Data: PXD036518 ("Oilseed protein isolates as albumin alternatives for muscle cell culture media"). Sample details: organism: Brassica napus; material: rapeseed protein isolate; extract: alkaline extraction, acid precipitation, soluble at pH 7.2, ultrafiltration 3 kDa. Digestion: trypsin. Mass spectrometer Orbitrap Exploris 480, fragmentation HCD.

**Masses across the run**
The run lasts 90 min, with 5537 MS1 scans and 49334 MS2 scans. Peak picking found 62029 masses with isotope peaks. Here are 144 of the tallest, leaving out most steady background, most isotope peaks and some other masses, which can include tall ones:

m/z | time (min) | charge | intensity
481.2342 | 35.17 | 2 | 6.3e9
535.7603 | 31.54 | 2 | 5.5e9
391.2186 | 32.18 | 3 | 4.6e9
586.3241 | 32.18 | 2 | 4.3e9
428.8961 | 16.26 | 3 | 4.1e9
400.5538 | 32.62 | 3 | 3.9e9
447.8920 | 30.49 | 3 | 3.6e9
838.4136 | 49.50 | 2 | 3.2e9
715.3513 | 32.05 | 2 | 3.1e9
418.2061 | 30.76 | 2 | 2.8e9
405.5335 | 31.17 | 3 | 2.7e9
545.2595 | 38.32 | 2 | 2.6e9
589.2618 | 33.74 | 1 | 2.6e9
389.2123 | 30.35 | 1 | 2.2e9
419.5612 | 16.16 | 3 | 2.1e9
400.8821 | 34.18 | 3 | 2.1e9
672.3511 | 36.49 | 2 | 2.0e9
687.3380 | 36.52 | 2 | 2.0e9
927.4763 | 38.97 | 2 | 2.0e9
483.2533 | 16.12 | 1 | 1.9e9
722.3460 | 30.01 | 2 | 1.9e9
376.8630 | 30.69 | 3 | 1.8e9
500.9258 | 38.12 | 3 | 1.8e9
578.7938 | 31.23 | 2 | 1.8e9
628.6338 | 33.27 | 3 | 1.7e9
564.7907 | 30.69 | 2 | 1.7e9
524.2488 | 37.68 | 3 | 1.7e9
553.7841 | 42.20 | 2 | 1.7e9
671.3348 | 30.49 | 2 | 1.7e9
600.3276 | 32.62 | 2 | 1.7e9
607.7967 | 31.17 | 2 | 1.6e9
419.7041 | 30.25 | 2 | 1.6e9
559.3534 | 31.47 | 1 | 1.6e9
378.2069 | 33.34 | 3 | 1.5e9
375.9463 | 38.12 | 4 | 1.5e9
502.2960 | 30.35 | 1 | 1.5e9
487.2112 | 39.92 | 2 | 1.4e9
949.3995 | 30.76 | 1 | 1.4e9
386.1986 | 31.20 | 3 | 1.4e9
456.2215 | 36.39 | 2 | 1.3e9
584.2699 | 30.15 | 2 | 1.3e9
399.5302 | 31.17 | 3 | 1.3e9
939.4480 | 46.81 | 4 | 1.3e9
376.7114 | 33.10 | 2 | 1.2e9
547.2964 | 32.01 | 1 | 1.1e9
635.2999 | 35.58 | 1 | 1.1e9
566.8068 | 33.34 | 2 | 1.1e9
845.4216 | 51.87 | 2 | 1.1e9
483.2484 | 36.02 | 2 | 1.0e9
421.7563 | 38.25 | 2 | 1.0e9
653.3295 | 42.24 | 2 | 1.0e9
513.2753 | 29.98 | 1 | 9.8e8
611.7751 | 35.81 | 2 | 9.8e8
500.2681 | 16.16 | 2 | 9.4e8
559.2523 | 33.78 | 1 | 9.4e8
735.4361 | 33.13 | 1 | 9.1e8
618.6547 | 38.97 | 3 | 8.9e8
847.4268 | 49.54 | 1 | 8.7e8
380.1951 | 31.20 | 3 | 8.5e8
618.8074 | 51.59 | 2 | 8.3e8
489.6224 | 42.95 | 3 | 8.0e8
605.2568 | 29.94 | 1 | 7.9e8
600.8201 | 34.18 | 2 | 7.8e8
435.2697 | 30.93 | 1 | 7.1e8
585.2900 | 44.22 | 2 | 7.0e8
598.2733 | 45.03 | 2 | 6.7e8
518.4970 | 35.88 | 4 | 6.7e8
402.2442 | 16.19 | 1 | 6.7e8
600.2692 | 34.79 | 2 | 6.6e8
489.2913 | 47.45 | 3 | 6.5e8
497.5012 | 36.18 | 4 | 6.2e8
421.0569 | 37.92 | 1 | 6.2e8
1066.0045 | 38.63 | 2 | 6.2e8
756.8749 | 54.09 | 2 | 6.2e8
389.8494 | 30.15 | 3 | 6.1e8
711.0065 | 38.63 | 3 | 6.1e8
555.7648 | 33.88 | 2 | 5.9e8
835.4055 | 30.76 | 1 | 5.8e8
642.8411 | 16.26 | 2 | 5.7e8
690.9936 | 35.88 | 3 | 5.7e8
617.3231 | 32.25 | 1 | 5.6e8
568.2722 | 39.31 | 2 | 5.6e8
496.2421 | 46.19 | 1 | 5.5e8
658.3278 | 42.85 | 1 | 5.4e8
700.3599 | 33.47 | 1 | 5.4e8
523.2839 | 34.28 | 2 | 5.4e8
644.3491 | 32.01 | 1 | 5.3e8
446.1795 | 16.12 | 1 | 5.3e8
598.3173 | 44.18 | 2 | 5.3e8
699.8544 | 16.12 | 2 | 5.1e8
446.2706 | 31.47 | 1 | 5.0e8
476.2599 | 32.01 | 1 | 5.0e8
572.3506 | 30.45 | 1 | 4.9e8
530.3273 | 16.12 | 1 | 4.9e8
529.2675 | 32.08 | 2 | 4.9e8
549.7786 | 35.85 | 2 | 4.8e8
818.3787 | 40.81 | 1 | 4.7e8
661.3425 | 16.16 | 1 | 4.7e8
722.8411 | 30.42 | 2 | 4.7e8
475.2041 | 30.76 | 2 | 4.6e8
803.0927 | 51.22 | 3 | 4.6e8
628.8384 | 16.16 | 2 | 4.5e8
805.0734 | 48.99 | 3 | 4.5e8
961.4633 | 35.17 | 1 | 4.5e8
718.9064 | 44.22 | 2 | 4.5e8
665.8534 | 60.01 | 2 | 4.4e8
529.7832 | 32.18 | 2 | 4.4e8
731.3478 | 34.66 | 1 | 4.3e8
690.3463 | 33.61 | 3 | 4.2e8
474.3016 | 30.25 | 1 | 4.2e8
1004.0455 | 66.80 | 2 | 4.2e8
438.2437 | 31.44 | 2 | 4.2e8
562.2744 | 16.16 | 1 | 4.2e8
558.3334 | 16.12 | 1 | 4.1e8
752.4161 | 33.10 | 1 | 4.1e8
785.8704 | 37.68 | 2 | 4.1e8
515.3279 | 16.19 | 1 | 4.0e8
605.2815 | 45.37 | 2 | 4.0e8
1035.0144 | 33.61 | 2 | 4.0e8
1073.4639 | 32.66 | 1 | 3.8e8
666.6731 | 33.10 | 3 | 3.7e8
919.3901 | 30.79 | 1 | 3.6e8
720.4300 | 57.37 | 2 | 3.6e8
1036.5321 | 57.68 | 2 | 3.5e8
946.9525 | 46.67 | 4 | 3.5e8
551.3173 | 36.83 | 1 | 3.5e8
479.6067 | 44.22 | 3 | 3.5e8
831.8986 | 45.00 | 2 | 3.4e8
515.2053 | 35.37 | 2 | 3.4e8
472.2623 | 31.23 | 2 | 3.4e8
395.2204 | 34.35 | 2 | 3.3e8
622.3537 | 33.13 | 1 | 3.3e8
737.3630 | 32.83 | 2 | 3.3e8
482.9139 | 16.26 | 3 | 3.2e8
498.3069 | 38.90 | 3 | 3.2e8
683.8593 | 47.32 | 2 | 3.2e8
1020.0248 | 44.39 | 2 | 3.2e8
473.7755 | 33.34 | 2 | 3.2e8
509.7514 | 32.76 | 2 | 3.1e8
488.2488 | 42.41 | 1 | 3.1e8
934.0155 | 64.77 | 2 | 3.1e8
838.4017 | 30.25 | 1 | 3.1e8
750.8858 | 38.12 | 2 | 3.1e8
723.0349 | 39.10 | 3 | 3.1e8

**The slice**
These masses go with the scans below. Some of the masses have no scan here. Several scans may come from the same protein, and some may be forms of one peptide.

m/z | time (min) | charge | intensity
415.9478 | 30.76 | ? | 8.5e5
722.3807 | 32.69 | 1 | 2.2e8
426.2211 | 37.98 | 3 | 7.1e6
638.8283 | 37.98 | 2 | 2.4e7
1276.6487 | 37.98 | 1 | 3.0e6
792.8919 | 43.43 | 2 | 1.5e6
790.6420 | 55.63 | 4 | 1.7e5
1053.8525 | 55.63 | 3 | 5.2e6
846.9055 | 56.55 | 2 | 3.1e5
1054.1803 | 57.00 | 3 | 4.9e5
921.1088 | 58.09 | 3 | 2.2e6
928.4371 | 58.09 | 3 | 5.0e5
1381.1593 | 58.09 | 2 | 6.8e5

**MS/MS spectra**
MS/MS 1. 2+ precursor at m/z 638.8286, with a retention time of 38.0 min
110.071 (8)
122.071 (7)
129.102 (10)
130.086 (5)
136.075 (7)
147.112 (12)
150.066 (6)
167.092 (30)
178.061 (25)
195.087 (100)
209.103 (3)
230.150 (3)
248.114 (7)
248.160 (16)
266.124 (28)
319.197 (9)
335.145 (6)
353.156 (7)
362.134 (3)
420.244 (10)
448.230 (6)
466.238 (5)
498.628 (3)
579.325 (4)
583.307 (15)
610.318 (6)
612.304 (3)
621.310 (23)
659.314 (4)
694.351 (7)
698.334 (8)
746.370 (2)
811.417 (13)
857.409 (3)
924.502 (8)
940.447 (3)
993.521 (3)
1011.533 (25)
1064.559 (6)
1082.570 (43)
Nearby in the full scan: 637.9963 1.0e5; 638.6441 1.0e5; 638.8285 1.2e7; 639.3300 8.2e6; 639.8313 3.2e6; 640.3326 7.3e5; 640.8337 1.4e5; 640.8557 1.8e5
Leading candidate: GHASLLDYTATK 99%
Source protein: hypothetical protein (DARMORV10_C01P34590.1, A0A816RKC7)
Annotation: 147.112 is y1, 248.160 is y2, 319.197 is y3, 420.244 is y4, 583.307 is y5, 698.334 is y6, 811.417 is y7, 924.502 is y8, 1011.533 is y9, 1082.570 is y10, 610.318 is y11^2, 195.087 is b2, 266.124 is b3, 353.156 is b4, 466.238 is b5, 579.325 is b6, 694.351 is b7, 857.409 is b8, 129.102 is y1-18, 130.086 is y1-17, 230.150 is y2-18, 993.521 is y9-18, 1064.559 is y10-18, 248.114 is b3-18, 335.145 is b4-18, 448.230 is b5-18, 940.447 is b9-18, 167.092 is a2, 209.103 is internal-HA, 110.071 is immonium H, 136.075 is immonium Y

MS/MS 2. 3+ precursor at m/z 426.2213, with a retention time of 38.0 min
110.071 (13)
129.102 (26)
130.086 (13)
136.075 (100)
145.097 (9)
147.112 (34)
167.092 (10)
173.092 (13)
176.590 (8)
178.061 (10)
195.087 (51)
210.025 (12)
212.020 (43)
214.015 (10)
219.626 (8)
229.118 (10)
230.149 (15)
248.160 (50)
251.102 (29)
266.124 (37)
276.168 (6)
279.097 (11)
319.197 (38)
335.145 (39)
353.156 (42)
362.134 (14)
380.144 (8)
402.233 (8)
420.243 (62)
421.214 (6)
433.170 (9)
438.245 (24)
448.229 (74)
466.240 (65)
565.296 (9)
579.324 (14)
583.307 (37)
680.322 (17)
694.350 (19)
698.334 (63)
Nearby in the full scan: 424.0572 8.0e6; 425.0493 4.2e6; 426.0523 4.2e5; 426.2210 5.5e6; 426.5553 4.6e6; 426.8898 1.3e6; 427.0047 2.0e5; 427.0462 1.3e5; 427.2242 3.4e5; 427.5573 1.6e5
The same neutral mass as scan 1, at another charge and at about the same time. Shared peaks include scan 1's b6, b7, y1, y2, y3, y4, y5 and y6.
Leading candidate: GHASLLDYTATK 99%
Source protein: hypothetical protein (DARMORV10_C01P34590.1, A0A816RKC7)
Annotation: 147.112 is y1, 248.160 is y2, 319.197 is y3, 420.243 is y4, 583.307 is y5, 698.334 is y6, 195.087 is b2, 266.124 is b3, 353.156 is b4, 466.240 is b5, 579.324 is b6, 694.350 is b7, 129.102 is y1-18, 130.086 is y1-17, 230.149 is y2-18, 402.233 is y4-18, 565.296 is y5-18, 680.322 is y6-18, 335.145 is b4-18, 448.229 is b5-18, 167.092 is a2, 438.245 is a5, 145.097 is internal-TA-28, 173.092 is internal-TA, 229.118 is internal-LD, 251.102 is internal-DY-28, 279.097 is internal-DY, 362.134 is internal-DYT-18, 380.144 is internal-DYT, 110.071 is immonium H, 136.075 is immonium Y

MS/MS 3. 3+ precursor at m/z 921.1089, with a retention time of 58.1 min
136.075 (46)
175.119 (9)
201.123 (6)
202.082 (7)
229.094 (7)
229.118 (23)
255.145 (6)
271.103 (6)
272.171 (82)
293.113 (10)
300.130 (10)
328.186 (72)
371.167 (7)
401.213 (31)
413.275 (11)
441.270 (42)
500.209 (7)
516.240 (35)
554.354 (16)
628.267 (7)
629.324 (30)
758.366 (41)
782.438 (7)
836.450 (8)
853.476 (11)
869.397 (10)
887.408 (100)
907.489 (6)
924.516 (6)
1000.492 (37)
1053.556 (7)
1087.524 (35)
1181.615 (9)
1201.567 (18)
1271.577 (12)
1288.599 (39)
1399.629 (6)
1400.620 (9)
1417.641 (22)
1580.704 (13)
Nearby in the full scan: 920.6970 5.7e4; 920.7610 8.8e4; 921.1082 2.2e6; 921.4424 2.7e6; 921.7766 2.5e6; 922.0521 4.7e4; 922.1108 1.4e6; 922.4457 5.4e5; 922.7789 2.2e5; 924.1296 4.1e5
Leading candidate: IDVLINNAAEQYESNSIEEIDEPR 99%
Source protein: hypothetical protein (DARMORV10_C01P34590.1, A0A816RKC7)
Annotation: 175.119 is y1, 272.171 is y2, 401.213 is y3, 516.240 is y4, 629.324 is y5, 758.366 is y6, 887.408 is y7, 1000.492 is y8, 1087.524 is y9, 1201.567 is y10, 1288.599 is y11, 1417.641 is y12, 1580.704 is y13, 229.118 is b2, 328.186 is b3, 441.270 is b4, 554.354 is b5, 782.438 is b7, 853.476 is b8, 924.516 is b9, 1053.556 is b10, 1181.615 is b11, 255.145 is y2-17, 869.397 is y7-18, 1271.577 is y11-17, 1399.629 is y12-18, 1400.620 is y12-17, 836.450 is b8-17, 907.489 is b9-17, 201.123 is a2, 413.275 is a4, 202.082 is internal-SN, 229.094 is internal-NN, 293.113 is internal-YE, 300.130 is internal-NNA, 371.167 is internal-NNAA, 136.075 is immonium Y

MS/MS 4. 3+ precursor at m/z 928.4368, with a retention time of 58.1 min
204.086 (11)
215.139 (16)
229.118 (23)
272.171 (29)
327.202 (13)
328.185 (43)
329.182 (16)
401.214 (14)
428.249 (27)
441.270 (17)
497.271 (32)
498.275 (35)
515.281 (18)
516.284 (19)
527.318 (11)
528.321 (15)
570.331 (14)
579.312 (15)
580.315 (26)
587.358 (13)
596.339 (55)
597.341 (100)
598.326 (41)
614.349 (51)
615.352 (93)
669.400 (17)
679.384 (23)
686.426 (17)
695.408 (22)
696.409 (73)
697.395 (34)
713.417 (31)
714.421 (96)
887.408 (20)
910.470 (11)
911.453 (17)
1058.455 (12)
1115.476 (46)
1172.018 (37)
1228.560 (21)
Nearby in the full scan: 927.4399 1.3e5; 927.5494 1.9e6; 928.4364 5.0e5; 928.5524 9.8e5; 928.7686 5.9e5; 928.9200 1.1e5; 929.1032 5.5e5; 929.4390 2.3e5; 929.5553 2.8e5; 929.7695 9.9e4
Leading candidate: IDVLINNAAEQYESNSIEEIDEPR with a sodium ion in place of a proton (+21.982 Da); the site is not settled 40%
Source protein: hypothetical protein (DARMORV10_C01P34590.1, A0A816RKC7), if the peptide is right
Annotation: 272.171 is y2, 401.214 is y3, 887.408 is y7, 1058.455 is y18^2, 1115.476 is y19^2, 1172.018 is y20^2, 1228.560 is y21^2, 229.118 is b2, 328.185 is b3, 441.270 is b4

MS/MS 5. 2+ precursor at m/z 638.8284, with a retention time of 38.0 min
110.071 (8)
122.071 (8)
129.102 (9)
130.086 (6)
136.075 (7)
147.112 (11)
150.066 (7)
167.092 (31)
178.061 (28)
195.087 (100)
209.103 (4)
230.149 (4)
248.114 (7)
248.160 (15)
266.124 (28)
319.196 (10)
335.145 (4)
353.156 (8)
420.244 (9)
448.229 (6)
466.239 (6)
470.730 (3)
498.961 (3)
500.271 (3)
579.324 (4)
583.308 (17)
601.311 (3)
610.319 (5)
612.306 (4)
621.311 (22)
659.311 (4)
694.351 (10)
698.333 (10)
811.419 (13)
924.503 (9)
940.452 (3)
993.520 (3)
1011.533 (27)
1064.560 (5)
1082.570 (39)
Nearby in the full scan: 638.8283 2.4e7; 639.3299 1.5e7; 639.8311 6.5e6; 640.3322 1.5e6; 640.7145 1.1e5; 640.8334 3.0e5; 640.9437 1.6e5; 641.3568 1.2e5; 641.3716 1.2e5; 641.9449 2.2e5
Same neutral mass as scan 2, at another charge and at about the same time. Shared peaks include that scan's b6, b7, y1, y2, y3, y4, y5 and y6.
Leading candidate: GHASLLDYTATK 99%
Source protein: hypothetical protein (DARMORV10_C01P34590.1, A0A816RKC7)
Annotation: 147.112 is y1, 248.160 is y2, 319.196 is y3, 420.244 is y4, 583.308 is y5, 698.333 is y6, 811.419 is y7, 924.503 is y8, 1011.533 is y9, 1082.570 is y10, 610.319 is y11^2, 195.087 is b2, 266.124 is b3, 353.156 is b4, 466.239 is b5, 579.324 is b6, 694.351 is b7, 129.102 is y1-18, 130.086 is y1-17, 230.149 is y2-18, 993.520 is y9-18, 1064.560 is y10-18, 601.311 is y11-18^2, 248.114 is b3-18, 335.145 is b4-18, 448.229 is b5-18, 940.452 is b9-18, 470.730 is b9-18^2, 167.092 is a2, 209.103 is internal-HA, 110.071 is immonium H, 136.075 is immonium Y

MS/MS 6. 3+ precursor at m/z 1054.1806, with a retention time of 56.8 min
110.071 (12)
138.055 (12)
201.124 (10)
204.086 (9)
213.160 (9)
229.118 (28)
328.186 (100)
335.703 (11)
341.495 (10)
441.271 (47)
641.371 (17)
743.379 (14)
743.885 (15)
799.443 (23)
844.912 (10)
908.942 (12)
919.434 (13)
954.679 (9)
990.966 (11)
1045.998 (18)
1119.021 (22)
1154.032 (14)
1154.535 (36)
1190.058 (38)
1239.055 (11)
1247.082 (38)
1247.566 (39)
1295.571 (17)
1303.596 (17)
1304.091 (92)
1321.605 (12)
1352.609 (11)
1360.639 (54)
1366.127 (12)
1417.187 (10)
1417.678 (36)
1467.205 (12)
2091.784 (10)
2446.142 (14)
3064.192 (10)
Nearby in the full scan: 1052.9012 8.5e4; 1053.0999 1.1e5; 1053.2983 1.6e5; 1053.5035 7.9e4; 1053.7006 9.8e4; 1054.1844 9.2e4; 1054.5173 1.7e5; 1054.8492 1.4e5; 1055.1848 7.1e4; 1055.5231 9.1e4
Against scan 3, the neutral mass is about 399.22 Da heavier. Shared peaks include scan 3's b2, b3 and b4.
Leading candidate: IDVLINNAAEQYESN(deam)SIEEIDEPRLER 85%
Source protein: hypothetical protein (DARMORV10_C01P34590.1, A0A816RKC7)
Annotation: 335.703 is y5^2, 799.443 is y6, 743.379 is y12^2, 908.942 is y15^2, 1119.021 is y18^2, 1154.535 is y19^2, 1190.058 is y20^2, 1247.082 is y21^2, 1304.091 is y22^2, 1360.639 is y23^2, 1417.187 is y24^2, 229.118 is b2, 328.186 is b3, 441.271 is b4, 1045.998 is y17-17^2, 1295.571 is y22-17^2, 201.124 is a2, 213.160 is internal-VL, 743.885 is y12^2 M+1

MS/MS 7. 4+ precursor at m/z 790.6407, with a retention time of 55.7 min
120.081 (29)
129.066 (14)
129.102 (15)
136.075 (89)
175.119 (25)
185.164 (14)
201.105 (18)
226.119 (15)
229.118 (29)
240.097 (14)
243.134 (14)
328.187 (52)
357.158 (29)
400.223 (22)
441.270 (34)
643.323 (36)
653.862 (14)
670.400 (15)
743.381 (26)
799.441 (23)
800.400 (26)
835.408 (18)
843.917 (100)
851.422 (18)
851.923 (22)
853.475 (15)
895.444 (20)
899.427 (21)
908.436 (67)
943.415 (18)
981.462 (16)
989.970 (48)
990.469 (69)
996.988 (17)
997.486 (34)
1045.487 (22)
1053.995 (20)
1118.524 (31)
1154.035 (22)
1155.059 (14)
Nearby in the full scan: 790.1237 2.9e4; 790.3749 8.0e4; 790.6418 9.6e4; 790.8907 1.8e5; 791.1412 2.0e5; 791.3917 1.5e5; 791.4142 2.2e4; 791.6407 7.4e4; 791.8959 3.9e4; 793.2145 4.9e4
Against scan 6, this peptide measures about 0.99 Da lighter. Shared peaks include that scan's b2, b3, b4, y6 and y12^2. Moved by the same mass, divided by the ion's charge: scan 6's y15^2 to 908.436, y18^2 to 1118.524, y19^2 to 1154.035.
Leading candidate: IDVLINNAAEQYESNSIEEIDEPRLER 99%
Source protein: hypothetical protein (DARMORV10_C01P34590.1, A0A816RKC7)
Annotation: 175.119 is y1, 670.400 is y5, 799.441 is y6, 400.223 is y6^2, 643.323 is y10^2, 743.381 is y12^2, 800.400 is y13^2, 843.917 is y14^2, 908.436 is y15^2, 989.970 is y16^2, 1053.995 is y17^2, 1118.524 is y18^2, 1154.035 is y19^2, 229.118 is b2, 328.187 is b3, 441.270 is b4, 853.475 is b8, 835.408 is y14-17^2, 899.427 is y15-18^2, 981.462 is y16-17^2, 1045.487 is y17-17^2, 243.134 is internal-IE, 136.075 is immonium Y, 990.469 is y16^2 M+1

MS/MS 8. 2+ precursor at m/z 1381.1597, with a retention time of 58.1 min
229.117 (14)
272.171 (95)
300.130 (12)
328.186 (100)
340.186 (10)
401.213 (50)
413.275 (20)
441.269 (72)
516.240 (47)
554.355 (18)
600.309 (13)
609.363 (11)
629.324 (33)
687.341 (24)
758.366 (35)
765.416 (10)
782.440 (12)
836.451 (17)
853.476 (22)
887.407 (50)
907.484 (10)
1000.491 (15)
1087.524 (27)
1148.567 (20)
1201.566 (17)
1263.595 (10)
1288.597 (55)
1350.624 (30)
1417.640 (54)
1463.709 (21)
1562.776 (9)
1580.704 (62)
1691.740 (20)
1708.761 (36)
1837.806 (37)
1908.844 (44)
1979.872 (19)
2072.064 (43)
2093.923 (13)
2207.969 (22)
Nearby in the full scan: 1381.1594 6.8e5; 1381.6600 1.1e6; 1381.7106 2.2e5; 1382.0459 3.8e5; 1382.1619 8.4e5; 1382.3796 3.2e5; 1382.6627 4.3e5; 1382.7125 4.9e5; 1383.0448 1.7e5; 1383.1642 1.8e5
Same neutral mass as scan 3, at another charge and at about the same time. Shared peaks include that scan's y6, y7, y8, y9, y10, y11, y12 and y13.
Leading candidate: IDVLINNAAEQYESNSIEEIDEPR 99%
Source protein: hypothetical protein (DARMORV10_C01P34590.1, A0A816RKC7)
Annotation: 272.171 is y2, 401.213 is y3, 516.240 is y4, 629.324 is y5, 758.366 is y6, 887.407 is y7, 1000.491 is y8, 1087.524 is y9, 1201.566 is y10, 1288.597 is y11, 1417.640 is y12, 1580.704 is y13, 1708.761 is y14, 1837.806 is y15, 1908.844 is y16, 1979.872 is y17, 2093.923 is y18, 2207.969 is y19, 229.117 is b2, 328.186 is b3, 441.269 is b4, 554.355 is b5, 782.440 is b7, 853.476 is b8, 1691.740 is y14-17, 765.416 is b7-17, 836.451 is b8-17, 907.484 is b9-17, 413.275 is a4, 300.130 is internal-NNA

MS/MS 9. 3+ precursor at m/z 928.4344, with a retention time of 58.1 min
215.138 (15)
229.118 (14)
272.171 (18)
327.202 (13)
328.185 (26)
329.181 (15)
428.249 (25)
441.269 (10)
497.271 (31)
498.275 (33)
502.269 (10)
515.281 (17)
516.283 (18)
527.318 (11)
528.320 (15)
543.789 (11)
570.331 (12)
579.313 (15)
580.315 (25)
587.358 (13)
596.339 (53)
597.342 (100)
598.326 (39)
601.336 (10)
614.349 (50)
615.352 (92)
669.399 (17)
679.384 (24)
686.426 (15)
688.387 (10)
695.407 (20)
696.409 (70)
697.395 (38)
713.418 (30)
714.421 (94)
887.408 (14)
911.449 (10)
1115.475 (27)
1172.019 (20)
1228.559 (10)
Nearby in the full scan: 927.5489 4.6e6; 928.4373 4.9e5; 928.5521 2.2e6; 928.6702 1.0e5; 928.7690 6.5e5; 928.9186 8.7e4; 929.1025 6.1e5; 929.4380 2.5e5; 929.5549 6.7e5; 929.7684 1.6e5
Leading candidate: IDVLINNAAEQYESNSIEEIDEPR with a sodium ion in place of a proton (+21.982 Da) (unlocalised) 40%
Source protein: hypothetical protein (DARMORV10_C01P34590.1, A0A816RKC7), if the peptide is right
Annotation: 272.171 is y2, 887.408 is y7, 1115.475 is y19^2, 1172.019 is y20^2, 1228.559 is y21^2, 229.118 is b2, 328.185 is b3, 441.269 is b4

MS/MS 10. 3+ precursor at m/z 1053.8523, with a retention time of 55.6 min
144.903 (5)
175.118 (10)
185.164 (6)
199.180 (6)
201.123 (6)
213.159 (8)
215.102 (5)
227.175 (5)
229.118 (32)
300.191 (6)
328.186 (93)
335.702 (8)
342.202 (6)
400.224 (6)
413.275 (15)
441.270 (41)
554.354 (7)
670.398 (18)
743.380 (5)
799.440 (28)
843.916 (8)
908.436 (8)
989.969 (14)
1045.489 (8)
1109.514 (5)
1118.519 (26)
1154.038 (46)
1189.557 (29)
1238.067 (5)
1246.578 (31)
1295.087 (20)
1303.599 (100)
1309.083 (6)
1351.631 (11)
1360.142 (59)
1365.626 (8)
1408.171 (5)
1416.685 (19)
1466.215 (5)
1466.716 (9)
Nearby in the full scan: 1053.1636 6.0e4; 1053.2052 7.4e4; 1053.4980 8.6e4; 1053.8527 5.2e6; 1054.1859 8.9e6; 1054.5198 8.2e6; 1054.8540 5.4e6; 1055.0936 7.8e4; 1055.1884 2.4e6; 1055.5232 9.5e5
The same neutral mass as scan 7, in a different charge state and at about the same time. Shared peaks include that scan's y6, y6^2, y12^2, y14^2, y15^2, y16^2, y18^2 and y19^2.
Leading candidate: IDVLINNAAEQYESNSIEEIDEPRLER 99%
Source protein: hypothetical protein (DARMORV10_C01P34590.1, A0A816RKC7)
Annotation: 175.118 is y1, 670.398 is y5, 335.702 is y5^2, 799.440 is y6, 400.224 is y6^2, 743.380 is y12^2, 843.916 is y14^2, 908.436 is y15^2, 989.969 is y16^2, 1118.519 is y18^2, 1154.038 is y19^2, 1189.557 is y20^2, 1246.578 is y21^2, 1303.599 is y22^2, 1360.142 is y23^2, 1416.685 is y24^2, 1466.215 is y25^2, 229.118 is b2, 328.186 is b3, 441.270 is b4, 554.354 is b5, 1045.489 is y17-17^2, 1109.514 is y18-18^2, 1238.067 is y21-17^2, 1295.087 is y22-17^2, 1351.631 is y23-17^2, 1408.171 is y24-17^2, 201.123 is a2, 300.191 is a3, 413.275 is a4, 185.164 is internal-VL-28, 199.180 is internal-LI-28, 213.159 is internal-VL, 215.102 is internal-DV, 227.175 is internal-LI, 1466.716 is y25^2 M+1

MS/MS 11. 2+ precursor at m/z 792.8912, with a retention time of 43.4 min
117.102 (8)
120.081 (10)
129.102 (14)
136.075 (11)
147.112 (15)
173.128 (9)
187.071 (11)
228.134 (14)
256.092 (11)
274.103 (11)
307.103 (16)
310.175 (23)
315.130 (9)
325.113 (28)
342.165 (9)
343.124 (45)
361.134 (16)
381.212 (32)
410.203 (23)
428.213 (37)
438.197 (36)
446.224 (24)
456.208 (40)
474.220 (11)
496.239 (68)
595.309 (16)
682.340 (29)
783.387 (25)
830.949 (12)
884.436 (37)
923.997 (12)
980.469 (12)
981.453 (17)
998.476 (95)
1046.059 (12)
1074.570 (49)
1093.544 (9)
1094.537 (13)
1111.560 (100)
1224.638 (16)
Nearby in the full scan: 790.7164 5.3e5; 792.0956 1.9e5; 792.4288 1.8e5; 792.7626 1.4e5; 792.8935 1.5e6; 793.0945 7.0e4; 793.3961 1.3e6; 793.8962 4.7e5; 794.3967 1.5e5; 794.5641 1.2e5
Leading candidate: EGSSIINTTSVN(deam)AYK 99%
Source protein: hypothetical protein (DARMORV10_C01P34590.1, A0A816RKC7)
Annotation: 147.112 is y1, 310.175 is y2, 381.212 is y3, 496.239 is y4, 595.309 is y5, 682.340 is y6, 783.387 is y7, 884.436 is y8, 998.476 is y9, 1111.560 is y10, 1224.638 is y11, 187.071 is b2, 274.103 is b3, 361.134 is b4, 474.220 is b5, 129.102 is y1-18, 980.469 is y9-18, 981.453 is y9-17, 1093.544 is y10-18, 1094.537 is y10-17, 256.092 is b3-18, 343.124 is b4-18, 456.208 is b5-18, 446.224 is a5, 228.134 is internal-IN, 136.075 is immonium Y

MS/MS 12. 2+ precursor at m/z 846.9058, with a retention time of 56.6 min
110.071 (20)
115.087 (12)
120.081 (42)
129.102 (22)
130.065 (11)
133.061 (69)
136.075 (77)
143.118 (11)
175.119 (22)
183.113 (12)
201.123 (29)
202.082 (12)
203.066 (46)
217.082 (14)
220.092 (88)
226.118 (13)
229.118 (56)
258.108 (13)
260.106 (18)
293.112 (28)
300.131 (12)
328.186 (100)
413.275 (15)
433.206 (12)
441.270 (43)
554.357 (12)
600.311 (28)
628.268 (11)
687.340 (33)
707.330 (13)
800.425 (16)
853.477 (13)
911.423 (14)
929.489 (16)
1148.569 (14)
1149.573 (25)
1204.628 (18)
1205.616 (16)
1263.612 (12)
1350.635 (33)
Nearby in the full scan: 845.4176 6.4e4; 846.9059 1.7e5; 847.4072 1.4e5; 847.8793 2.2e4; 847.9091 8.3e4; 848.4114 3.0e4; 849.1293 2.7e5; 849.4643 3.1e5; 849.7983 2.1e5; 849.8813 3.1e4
Compared with scan 8, this peptide measures about 1068.51 Da lighter. Recurring here: that scan's b2, b3, b4, b5 and b8. Moved by the same mass: that scan's y10 to 133.061 (y1 here), y11 to 220.092 (y2 here).
Leading candidate: IDVLINNAAEQYESN 99%
Source protein: hypothetical protein (DARMORV10_C01P34590.1, A0A816RKC7)
Annotation: 133.061 is y1, 220.092 is y2, 229.118 is b2, 328.186 is b3, 441.270 is b4, 554.357 is b5, 853.477 is b8, 202.082 is y2-18, 203.066 is y2-17, 201.123 is a2, 413.275 is a4, 217.082 is internal-ES, 258.108 is internal-EQ, 293.112 is internal-YE, 300.131 is internal-NNA, 136.075 is immonium Y

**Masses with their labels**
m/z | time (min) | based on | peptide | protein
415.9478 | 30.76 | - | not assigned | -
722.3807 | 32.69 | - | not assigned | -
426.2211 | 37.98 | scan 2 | GHASLLDYTATK | hypothetical protein (A0A816RKC7)
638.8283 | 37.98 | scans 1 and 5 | GHASLLDYTATK | hypothetical protein (A0A816RKC7)
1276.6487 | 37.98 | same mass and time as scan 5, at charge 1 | GHASLLDYTATK | hypothetical protein (A0A816RKC7)
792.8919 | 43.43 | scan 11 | EGSSIINTTSVN(deam)AYK | hypothetical protein (A0A816RKC7)
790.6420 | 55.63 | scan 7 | IDVLINNAAEQYESNSIEEIDEPRLER | hypothetical protein (A0A816RKC7)
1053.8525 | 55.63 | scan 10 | IDVLINNAAEQYESNSIEEIDEPRLER | hypothetical protein (A0A816RKC7)
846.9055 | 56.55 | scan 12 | IDVLINNAAEQYESN | hypothetical protein (A0A816RKC7)
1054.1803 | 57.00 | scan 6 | IDVLINNAAEQYESN(deam)SIEEIDEPRLER | hypothetical protein (A0A816RKC7)
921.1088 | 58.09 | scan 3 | IDVLINNAAEQYESNSIEEIDEPR | hypothetical protein (A0A816RKC7)
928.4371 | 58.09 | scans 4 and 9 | IDVLINNAAEQYESNSIEEIDEPR, carrying a sodium ion in place of a proton (+21.982 Da) at an undetermined site (only a guess) | hypothetical protein (A0A816RKC7), if the peptide is right
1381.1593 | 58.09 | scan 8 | IDVLINNAAEQYESNSIEEIDEPR | hypothetical protein (A0A816RKC7)

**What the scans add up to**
- Scans 1, 2, 3, 5, 6, 7, 8, 10, 11 and 12: 5 peptides of hypothetical protein (DARMORV10_C01P34590.1, A0A816RKC7). These scans cover residues 134-160 and 182-208 of its 298 residues. Scans 4 and 9 may belong here too.